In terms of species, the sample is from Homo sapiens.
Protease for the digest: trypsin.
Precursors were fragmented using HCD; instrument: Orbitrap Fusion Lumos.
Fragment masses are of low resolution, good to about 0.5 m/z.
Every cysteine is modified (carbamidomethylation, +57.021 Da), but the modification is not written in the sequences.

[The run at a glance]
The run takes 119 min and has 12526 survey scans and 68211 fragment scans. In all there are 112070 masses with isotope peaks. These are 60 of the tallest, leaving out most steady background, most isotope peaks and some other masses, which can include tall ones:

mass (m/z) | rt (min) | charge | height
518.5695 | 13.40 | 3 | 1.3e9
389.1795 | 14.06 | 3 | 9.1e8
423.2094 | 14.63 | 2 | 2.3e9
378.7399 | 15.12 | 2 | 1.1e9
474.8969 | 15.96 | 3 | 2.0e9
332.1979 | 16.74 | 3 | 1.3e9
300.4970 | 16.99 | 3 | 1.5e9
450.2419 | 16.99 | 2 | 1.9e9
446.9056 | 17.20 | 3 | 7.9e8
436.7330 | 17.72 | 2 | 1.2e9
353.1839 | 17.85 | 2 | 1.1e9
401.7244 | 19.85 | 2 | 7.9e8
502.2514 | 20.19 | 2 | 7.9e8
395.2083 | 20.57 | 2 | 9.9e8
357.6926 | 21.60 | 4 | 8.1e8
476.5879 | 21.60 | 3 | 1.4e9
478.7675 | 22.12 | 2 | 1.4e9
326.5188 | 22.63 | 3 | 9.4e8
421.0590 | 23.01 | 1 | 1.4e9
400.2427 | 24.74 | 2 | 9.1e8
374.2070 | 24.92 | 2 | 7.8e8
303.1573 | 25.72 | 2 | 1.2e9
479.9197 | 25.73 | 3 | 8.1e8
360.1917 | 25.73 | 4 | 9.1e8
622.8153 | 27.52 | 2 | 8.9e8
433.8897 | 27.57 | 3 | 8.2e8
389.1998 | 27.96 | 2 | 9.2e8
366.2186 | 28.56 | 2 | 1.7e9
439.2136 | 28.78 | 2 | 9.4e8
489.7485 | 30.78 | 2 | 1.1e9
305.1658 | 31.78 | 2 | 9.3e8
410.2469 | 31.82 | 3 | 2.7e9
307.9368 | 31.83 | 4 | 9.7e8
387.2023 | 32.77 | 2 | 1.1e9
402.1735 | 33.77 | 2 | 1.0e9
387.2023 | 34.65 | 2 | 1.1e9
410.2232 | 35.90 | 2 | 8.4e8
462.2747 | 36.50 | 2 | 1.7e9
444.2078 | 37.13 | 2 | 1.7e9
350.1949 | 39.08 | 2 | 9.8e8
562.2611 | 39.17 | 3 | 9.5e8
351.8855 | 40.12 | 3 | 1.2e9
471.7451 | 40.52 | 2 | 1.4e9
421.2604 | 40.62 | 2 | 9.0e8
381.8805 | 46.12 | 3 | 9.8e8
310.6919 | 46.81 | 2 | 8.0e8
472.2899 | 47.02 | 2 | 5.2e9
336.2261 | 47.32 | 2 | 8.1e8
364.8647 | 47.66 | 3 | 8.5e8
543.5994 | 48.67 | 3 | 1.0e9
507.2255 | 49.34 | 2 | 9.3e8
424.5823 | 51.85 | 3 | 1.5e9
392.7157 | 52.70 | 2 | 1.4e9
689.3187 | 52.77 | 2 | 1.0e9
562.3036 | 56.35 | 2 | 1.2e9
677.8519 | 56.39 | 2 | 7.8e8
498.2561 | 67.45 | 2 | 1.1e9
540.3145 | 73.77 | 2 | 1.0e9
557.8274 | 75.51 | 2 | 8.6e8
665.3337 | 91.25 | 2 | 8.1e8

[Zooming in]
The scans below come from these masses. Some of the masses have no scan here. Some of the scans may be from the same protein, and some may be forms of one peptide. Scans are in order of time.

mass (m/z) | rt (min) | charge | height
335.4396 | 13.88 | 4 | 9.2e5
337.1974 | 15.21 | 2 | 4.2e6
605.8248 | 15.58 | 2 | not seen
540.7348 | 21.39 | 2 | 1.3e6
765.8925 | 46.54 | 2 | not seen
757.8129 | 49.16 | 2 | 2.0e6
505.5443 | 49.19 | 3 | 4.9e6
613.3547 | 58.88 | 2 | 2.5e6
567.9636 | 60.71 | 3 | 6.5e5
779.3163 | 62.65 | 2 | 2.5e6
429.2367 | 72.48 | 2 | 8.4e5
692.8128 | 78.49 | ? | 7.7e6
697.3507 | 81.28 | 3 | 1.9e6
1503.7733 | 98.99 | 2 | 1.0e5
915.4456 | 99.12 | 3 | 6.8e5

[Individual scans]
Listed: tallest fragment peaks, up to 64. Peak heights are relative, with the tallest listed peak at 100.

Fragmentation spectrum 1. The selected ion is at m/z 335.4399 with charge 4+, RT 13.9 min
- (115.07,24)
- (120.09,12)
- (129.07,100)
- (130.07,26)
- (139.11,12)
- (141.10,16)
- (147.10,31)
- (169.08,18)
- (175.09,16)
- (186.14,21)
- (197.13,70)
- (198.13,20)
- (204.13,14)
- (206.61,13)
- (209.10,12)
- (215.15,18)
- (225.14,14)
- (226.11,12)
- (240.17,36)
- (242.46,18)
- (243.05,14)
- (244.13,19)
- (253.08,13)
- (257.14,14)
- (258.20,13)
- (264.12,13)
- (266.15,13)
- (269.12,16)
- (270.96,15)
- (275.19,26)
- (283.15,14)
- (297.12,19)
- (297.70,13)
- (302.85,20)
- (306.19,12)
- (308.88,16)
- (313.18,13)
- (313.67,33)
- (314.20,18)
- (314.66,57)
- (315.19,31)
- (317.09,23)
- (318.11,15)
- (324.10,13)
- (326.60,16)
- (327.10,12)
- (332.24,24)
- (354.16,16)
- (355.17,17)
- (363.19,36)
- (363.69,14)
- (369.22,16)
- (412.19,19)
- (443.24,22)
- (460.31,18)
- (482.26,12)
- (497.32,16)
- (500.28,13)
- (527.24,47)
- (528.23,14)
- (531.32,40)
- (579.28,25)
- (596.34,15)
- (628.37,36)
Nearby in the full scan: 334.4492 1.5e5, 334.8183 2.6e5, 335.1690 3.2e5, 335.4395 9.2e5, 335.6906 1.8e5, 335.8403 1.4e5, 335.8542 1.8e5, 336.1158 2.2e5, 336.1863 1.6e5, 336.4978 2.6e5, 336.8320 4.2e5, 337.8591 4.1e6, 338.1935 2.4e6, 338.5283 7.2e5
Assigned peaks:
- y1, 147.10
- y2, 275.19
- y3, 332.24
- y4, 460.31
- y5, 531.32
- y6, 628.37
- y6²⁺, 314.66
- y7²⁺, 363.19
- b2, 243.05
- b4, 500.28
- y1-H2O, 129.07
- y2-H2O, 257.14
- y3-H2O, 314.20
- y4-NH3, 443.24
- b2-H2O, 225.14
- b3-H2O, 354.16
- b4-H2O, 482.26
- a2, 215.15
- b5-H2O or y11-H2O²⁺, 596.34
Candidates:
1. EIEKNPPAQGKK - confident, 99%

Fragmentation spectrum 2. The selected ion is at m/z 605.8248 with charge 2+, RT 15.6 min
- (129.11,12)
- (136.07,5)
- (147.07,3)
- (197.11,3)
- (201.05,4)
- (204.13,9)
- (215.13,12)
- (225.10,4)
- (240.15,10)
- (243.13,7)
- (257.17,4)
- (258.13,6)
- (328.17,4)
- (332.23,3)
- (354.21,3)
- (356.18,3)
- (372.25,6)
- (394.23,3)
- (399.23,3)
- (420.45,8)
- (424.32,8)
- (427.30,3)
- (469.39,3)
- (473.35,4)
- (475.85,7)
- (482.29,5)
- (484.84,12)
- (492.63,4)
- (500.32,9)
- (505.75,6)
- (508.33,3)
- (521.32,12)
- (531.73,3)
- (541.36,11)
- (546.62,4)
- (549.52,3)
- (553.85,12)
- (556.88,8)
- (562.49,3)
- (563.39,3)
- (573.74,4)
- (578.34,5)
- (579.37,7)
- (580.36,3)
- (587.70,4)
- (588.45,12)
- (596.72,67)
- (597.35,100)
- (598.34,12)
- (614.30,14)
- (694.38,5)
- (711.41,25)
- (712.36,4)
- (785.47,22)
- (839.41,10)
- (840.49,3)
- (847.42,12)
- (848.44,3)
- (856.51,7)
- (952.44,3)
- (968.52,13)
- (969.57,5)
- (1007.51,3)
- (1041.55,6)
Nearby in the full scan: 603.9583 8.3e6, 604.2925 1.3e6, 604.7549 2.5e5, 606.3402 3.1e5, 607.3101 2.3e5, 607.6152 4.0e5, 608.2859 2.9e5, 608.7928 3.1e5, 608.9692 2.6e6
Compared with scan 1, this peptide measures about 128.10 Da lighter. Shared peaks include scan 1's b2 and y1. Moved by the same mass: scan 1's b4 to 372.25 (b3 here), y3 to 204.13 (y2 here), y4 to 332.23 (y3 here).
Assigned peaks:
- y1, 147.07
- y2, 204.13
- y3, 332.23
- y6, 597.35
- y8, 839.41
- y8²⁺, 420.45
- y9, 968.52
- y9²⁺, 484.84
- y10²⁺, 541.36
- b2, 243.13
- b3, 372.25
- b5, 614.30
- b9, 1007.51
- y1-H2O, 129.11
- y6-H2O, 579.37
- b2-H2O, 225.10
- b3-H2O, 354.21
- a2, 215.13
- b4 or y5, 500.32
- y7 or b6, 711.41
- prec-H2O²⁺, 596.72
- y6+i, 598.34
- y8+i, 840.49
- y9+i, 969.57
Candidates:
1. EIEKNPPAQGK - confident, 99%

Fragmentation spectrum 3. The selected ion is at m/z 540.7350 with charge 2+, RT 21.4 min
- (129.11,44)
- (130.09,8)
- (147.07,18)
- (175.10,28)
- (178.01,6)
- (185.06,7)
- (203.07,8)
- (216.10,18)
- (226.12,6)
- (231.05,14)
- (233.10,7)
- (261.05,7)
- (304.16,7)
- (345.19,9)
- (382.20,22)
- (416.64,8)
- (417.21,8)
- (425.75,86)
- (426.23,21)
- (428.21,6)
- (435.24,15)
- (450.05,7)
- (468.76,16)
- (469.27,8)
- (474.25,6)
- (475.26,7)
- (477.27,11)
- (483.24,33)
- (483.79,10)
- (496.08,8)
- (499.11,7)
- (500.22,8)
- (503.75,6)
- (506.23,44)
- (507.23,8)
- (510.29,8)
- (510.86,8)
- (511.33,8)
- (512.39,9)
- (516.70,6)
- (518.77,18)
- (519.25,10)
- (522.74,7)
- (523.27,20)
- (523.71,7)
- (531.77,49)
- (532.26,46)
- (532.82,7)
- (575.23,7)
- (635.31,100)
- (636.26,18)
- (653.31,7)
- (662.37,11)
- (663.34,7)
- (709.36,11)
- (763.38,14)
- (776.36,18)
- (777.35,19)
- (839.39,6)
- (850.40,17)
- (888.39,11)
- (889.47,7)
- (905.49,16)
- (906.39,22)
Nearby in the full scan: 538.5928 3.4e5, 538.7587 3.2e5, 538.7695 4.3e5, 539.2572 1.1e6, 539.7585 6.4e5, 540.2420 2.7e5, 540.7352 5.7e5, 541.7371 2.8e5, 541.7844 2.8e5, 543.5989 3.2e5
Assigned peaks:
- y1, 175.10
- y2, 304.16
- y3, 435.24
- y4, 506.23
- y5, 635.31
- y6, 763.38
- y6²⁺, 382.20
- y7, 850.40
- y7²⁺, 425.75
- y8²⁺, 483.24
- b2, 231.05
- b5, 575.23
- b7, 777.35
- b8, 906.39
- y3-H2O, 417.21
- b4-H2O, 428.21
- b8-H2O, 888.39
- a2, 203.07
- prec-H2O²⁺, 531.77
- y4+i, 507.23
- y5+i, 636.26
Candidates:
1. DDSKEAMER - confident, 99%

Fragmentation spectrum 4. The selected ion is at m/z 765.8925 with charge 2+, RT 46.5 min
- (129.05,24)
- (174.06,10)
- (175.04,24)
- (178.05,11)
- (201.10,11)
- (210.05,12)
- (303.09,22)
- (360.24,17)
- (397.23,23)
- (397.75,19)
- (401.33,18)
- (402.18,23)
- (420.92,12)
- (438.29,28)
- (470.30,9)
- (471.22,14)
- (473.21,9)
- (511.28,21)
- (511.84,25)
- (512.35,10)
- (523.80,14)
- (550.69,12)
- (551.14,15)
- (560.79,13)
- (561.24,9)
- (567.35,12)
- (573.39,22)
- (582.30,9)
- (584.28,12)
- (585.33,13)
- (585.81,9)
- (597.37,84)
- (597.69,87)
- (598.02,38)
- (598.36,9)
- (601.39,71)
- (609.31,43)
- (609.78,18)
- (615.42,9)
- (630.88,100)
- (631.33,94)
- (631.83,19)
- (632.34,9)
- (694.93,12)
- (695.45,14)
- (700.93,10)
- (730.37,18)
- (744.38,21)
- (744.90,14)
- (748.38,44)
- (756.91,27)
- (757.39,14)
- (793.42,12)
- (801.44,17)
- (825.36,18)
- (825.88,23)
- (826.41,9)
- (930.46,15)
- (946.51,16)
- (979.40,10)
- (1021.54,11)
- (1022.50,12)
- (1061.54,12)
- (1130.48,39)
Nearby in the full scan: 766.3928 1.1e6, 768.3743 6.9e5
Assigned peaks:
- y1, 175.04
- y3, 401.33
- y5, 601.39
- y6, 730.37
- y8, 946.51
- y9, 1061.54
- y10²⁺, 609.31
- b4, 470.30
- b5, 585.33
- b7, 801.44
- b8, 930.46
- b10, 1130.48
- y5-NH3, 584.28
- b5-H2O, 567.35
- prec-H2O²⁺, 756.91
Candidates:
1. VVDRDSEEAEIIR - confident, 99%

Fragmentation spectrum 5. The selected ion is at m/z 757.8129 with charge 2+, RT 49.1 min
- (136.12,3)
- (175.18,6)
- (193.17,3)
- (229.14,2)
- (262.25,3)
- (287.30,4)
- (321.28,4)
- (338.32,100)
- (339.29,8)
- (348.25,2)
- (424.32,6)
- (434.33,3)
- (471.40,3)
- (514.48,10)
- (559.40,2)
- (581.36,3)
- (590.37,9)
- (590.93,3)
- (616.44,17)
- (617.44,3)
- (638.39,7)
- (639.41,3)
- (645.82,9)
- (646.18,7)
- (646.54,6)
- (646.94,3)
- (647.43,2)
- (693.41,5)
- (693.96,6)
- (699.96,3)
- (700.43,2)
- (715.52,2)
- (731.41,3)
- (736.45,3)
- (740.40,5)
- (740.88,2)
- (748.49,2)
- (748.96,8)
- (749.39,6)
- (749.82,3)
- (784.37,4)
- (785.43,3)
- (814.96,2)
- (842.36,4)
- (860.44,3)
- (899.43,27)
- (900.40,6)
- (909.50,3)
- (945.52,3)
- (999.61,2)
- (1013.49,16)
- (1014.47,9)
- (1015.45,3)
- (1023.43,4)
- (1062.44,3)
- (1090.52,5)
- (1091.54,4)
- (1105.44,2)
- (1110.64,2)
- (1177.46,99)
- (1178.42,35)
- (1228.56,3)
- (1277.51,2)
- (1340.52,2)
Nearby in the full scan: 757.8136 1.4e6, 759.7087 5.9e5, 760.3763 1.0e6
Assigned peaks:
- y1, 175.18
- y2, 338.32
- y4, 616.44
- y5, 731.41
- y6, 860.44
- y7, 1023.43
- y8²⁺, 590.37
- b6, 784.37
- b7, 899.43
- b8, 1062.44
- b9, 1177.46
- b10, 1340.52
- y2-NH3, 321.28
- y6-H2O, 842.36
- y9-NH3, 1277.51
- b5-NH3, 638.39
- a2, 193.17
- prec-H2O²⁺, 748.96
- immonium Y, 136.12
- y4+i, 617.44
- b5-NH3+i, 639.41
- b7+i, 900.40
- b9+i, 1178.42
Candidates:
1. GYDRYEDYDYR - confident, 99%

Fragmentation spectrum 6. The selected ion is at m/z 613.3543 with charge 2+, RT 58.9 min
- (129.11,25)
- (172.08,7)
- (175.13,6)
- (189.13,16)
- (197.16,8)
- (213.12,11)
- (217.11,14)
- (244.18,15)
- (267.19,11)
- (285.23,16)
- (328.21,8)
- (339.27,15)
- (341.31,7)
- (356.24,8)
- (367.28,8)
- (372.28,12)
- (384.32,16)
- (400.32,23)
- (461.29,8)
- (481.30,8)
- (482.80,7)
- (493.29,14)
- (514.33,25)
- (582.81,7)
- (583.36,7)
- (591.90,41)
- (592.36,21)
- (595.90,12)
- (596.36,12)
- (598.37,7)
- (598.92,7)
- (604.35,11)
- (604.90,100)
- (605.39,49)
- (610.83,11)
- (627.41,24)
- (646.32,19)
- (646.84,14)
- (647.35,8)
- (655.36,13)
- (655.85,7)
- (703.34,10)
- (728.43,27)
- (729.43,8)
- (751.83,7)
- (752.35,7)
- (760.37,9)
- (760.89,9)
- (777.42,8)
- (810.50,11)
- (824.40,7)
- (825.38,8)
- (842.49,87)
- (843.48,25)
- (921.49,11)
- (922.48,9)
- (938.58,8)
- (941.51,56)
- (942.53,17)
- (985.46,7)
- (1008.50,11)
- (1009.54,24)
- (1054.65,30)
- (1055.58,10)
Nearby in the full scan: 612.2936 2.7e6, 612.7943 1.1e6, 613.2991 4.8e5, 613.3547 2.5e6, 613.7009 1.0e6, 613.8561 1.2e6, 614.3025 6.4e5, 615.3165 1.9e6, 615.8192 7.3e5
Assigned peaks:
- y1, 175.13
- y4, 400.32
- y5, 514.33
- y6, 627.41
- y7, 728.43
- y8, 842.49
- y9, 941.51
- y10, 1054.65
- b1, 172.08
- b2, 285.23
- b3, 384.32
- y8-H2O, 824.40
- b2-H2O, 267.19
- b3-NH3, 367.28
- b4-NH3, 481.30
- a3, 356.24
- prec-H2O²⁺, 604.35
- y7+i, 729.43
- y8+i, 843.48
- y9+i, 942.53
- y10+i, 1055.58
Candidates:
1. [Carbamyl]-KLVNTINPGAR - leaning, 70%
2. K[Carbamyl]LVNTINPGAR - doubtful, 15%
The site of the modification is ambiguous.

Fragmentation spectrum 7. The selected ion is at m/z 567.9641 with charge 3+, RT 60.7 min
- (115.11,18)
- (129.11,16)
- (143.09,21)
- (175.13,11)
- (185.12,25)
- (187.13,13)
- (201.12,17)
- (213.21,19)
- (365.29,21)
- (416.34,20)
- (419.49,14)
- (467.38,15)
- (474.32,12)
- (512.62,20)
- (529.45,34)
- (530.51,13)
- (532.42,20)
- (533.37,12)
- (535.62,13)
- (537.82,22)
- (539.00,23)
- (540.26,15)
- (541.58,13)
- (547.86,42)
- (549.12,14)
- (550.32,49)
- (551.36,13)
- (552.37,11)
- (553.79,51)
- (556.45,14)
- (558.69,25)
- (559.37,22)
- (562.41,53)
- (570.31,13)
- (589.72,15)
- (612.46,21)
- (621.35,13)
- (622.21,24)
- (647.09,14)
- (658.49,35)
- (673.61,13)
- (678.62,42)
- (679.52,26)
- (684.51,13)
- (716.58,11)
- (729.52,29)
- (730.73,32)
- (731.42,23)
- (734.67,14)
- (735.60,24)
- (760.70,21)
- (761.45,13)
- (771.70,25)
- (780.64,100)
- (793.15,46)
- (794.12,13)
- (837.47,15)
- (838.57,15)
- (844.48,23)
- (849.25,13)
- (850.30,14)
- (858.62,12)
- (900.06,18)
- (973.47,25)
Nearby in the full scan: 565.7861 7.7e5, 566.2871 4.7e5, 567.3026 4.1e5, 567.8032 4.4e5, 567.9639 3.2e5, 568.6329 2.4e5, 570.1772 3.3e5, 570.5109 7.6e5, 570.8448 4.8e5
Assigned peaks:
- y3, 416.34
- y4, 529.45
- y5, 658.49
- y6, 729.52
- y6²⁺, 365.29
- y7, 858.62
- y9²⁺, 537.82
- y11²⁺, 673.61
- y12²⁺, 730.73
- y13²⁺, 780.64
- b1, 143.09
- b7, 844.48
- b8, 973.47
- a1, 115.11
- y4+i, 530.51
Candidates:
1. [Carbamyl]-VVDRDSEEAEIIRK - fairly confident, 85%
2. none of these - doubtful, 15%

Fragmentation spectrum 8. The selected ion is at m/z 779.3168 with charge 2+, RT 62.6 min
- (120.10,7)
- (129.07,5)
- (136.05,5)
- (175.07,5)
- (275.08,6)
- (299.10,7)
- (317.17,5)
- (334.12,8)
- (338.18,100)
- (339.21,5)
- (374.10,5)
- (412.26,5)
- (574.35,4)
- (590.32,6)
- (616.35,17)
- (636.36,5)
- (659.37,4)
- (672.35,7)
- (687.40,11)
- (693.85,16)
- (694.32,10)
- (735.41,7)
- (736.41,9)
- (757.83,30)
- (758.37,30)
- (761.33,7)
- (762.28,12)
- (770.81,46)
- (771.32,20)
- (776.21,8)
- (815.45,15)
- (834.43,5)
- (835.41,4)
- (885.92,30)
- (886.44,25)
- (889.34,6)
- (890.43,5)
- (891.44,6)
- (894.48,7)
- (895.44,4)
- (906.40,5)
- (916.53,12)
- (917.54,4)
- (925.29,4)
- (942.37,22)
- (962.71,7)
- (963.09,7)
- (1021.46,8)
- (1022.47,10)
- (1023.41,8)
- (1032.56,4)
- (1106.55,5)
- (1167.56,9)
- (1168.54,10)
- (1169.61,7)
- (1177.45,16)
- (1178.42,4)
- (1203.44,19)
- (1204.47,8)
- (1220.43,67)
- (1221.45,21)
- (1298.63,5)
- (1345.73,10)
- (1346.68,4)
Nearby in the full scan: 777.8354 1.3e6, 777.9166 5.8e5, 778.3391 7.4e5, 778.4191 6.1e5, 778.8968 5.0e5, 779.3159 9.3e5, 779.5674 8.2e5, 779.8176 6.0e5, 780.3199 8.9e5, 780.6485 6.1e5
Relative to scan 5, the neutral mass is about 43.01 Da heavier. Recurring here: scan 5's y1, y2, y4 and y8²⁺. Shifted by that mass: that scan's b7 to 942.37, b9 to 1220.43.
Assigned peaks:
- y1, 175.07
- y2, 338.18
- y4, 616.35
- y8²⁺, 590.32
- b7, 942.37
- b9, 1220.43
- b7-NH3, 925.29
- b9-NH3, 1203.44
- immonium Y, 136.05
- b9-NH3+i, 1204.47
- b9+i, 1221.45
Candidates:
1. [Carbamyl]-GYDRYEDYDYR - tentative, 60%
2. none of these - tentative, 40%

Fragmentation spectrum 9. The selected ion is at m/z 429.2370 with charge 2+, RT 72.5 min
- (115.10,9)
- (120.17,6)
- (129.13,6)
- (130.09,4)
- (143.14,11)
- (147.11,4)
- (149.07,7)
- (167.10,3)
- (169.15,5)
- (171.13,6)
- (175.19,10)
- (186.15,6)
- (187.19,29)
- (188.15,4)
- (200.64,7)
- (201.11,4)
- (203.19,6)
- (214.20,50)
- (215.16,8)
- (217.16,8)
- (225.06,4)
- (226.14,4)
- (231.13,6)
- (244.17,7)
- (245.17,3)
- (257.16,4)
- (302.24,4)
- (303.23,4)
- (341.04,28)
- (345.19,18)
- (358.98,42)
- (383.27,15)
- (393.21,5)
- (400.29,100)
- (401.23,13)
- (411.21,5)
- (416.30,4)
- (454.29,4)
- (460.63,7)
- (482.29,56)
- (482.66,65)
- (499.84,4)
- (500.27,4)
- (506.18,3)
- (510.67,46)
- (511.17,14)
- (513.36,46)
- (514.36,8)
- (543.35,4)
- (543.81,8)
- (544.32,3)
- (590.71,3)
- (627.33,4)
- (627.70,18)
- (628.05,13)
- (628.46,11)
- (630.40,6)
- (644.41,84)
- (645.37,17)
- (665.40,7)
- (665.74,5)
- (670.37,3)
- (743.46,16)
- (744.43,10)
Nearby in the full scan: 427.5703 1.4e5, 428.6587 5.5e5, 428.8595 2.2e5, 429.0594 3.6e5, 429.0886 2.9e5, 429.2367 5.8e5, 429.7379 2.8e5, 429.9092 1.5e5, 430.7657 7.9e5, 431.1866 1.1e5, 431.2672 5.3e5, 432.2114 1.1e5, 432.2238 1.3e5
Assigned peaks:
- y1, 175.19
- y3, 303.23
- y4, 416.30
- y5, 513.36
- y6, 644.41
- y7, 743.46
- b2, 214.20
- b3, 345.19
- y6-NH3, 627.33
- b7-H2O, 665.40
- a2, 186.15
- y5+i, 514.36
- y6+i, 645.37
Candidates:
1. NVMPLGAR - fairly confident, 90%
2. NVMLPGAR - doubtful, 10%
The peaks leave doubt about the order of one residue pair.

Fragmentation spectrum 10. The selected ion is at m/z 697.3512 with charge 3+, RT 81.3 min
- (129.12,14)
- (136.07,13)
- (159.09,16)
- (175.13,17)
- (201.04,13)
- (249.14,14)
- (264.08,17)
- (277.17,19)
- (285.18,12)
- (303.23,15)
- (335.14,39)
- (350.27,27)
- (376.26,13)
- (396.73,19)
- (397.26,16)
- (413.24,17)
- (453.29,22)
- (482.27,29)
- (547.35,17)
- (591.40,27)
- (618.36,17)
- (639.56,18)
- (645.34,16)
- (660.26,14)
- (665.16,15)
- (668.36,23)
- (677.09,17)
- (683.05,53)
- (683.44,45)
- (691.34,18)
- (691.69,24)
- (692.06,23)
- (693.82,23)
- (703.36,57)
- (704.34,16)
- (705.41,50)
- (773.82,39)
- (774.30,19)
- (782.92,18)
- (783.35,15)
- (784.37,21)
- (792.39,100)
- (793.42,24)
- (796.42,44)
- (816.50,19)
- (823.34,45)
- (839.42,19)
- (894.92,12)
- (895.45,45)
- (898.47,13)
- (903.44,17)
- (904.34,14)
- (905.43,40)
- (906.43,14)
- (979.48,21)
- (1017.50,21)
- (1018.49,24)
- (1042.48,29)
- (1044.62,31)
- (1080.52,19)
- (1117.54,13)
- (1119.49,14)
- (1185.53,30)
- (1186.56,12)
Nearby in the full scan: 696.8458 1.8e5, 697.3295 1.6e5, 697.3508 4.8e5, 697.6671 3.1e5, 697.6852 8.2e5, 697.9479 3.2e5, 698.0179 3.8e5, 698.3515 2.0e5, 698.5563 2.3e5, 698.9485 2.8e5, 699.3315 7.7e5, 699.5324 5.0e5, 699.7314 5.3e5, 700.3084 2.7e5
Assigned peaks:
- y1, 175.13
- y2, 303.23
- y4, 547.35
- y5, 618.36
- y6, 705.41
- y7, 792.39
- y7²⁺, 396.73
- y8, 905.43
- y8²⁺, 453.29
- y14²⁺, 782.92
- y15²⁺, 839.42
- y16²⁺, 903.44
- b2, 285.18
- b3, 413.24
- b7, 898.47
- b10, 1185.53
- b12²⁺, 693.82
- a1, 129.12
- b17³⁺ or y17-H2O³⁺, 639.56
- prec-H2O³⁺, 691.69
- y7+i, 793.42
- y8+i, 906.43
- b10+i, 1186.56
Candidates:
1. [Carbamyl]-LQQLKDETGELSSADEKR - fairly confident, 85%
2. none of these - doubtful, 15%

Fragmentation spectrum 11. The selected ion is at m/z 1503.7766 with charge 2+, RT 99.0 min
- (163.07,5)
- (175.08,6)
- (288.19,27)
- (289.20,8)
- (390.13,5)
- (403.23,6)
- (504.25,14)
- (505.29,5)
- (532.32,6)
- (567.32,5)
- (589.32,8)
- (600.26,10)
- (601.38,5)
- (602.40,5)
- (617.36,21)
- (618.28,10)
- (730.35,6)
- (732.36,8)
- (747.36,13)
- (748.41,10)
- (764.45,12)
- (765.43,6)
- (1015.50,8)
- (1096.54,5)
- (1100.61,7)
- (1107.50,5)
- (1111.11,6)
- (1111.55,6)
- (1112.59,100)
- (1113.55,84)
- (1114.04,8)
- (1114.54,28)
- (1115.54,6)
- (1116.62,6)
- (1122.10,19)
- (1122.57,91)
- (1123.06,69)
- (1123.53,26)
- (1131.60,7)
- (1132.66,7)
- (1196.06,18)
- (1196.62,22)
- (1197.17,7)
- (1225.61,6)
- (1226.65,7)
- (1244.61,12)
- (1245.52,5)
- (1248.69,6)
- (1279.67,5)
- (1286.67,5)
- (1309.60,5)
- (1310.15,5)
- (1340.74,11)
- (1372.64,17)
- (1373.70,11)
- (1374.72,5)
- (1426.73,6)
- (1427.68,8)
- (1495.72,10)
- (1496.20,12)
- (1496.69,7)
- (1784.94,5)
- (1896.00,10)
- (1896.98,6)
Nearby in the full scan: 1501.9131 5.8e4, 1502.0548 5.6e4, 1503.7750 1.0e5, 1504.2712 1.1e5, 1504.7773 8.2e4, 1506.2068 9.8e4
Assigned peaks:
- y1, 175.08
- y2, 288.19
- y3, 403.23
- y4, 532.32
- y6, 732.36
- y9, 1015.50
- y10, 1112.59
- y11, 1225.61
- y13, 1426.73
- y21²⁺, 1122.57
- y22²⁺, 1196.06
- b3, 390.13
- b4, 504.25
- b5, 617.36
- b6, 764.45
- b10, 1116.62
- b5-NH3, 600.26
- b6-NH3, 747.36
- a5, 589.32
- prec-NH3²⁺, 1495.72
- b4+i, 505.29
- b5-NH3+i, 601.38
- b5+i, 618.28
- b6+i, 765.43
- y10+i, 1113.55
Candidates:
1. NFQNIFPPSATLHLSNIPPSVAEEDLR - confident, 99%

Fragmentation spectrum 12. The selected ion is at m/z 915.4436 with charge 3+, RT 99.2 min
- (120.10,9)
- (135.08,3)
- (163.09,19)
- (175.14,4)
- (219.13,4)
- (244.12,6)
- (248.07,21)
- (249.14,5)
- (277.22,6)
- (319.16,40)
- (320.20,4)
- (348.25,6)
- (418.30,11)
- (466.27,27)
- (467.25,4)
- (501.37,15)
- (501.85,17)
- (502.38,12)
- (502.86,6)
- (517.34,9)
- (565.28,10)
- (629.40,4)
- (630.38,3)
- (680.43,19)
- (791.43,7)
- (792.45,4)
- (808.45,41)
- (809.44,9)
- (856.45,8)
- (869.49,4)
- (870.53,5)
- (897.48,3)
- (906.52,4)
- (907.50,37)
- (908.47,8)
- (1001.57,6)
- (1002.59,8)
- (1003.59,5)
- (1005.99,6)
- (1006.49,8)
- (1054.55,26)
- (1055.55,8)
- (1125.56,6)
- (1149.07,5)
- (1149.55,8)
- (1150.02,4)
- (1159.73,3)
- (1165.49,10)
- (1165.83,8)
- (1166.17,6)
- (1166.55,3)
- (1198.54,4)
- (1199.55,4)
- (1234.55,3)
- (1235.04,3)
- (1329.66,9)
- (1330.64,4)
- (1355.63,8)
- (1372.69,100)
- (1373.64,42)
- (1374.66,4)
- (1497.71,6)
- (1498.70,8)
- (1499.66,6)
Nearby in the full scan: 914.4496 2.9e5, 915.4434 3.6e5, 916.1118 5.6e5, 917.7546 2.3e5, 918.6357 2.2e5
Assigned peaks: no assignments
Candidates: not identified

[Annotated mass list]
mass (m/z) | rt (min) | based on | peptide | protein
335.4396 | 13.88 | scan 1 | EIEKNPPAQGKK | RBM12
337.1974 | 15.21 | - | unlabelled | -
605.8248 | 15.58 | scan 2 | EIEKNPPAQGK | RBM12
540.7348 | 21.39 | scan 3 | DDSKEAMER | TRA2A
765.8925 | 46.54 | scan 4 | VVDRDSEEAEIIR | PARP1
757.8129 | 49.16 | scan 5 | GYDRYEDYDYR | TRA2A
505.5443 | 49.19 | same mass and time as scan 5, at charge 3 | GYDRYEDYDYR | TRA2A
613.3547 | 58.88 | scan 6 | [Carbamyl]-KLVNTINPGAR (site uncertain) | UPF1
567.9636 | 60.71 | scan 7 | [Carbamyl]-VVDRDSEEAEIIRK | PARP1
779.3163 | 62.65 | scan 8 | [Carbamyl]-GYDRYEDYDYR (uncertain) | TRA2A, if the peptide is right
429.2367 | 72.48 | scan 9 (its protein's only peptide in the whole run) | NVMPLGAR | NDUFB8 (rests on one peptide)
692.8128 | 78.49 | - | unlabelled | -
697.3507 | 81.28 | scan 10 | [Carbamyl]-LQQLKDETGELSSADEKR | UPF1
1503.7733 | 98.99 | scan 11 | NFQNIFPPSATLHLSNIPPSVAEEDLR | PTBP2
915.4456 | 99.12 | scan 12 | unlabelled | -

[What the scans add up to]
- Scans 1 and 2: 2 peptides of RNA-binding protein 12 (RBM12, Q9NTZ6). These scans cover residues 626-637 of its 932 residues.
- Scans 3 and 5: 2 peptides of Transformer-2 protein homolog alpha (TRA2A, Q13595). These scans cover residues 171-179 and 245-255 of its 282 residues. Scan 8 may belong here too.
- Scans 4 and 7: 2 peptides of Poly [ADP-ribose] polymerase 1 (PARP1, P09874). These scans cover residues 803-816 of its 1014 residues.
- Scans 6 and 10: 2 peptides of Regulator of nonsense transcripts 1 (UPF1, Q92900). These scans cover residues 588-605 and 929-939 of its 1129 residues.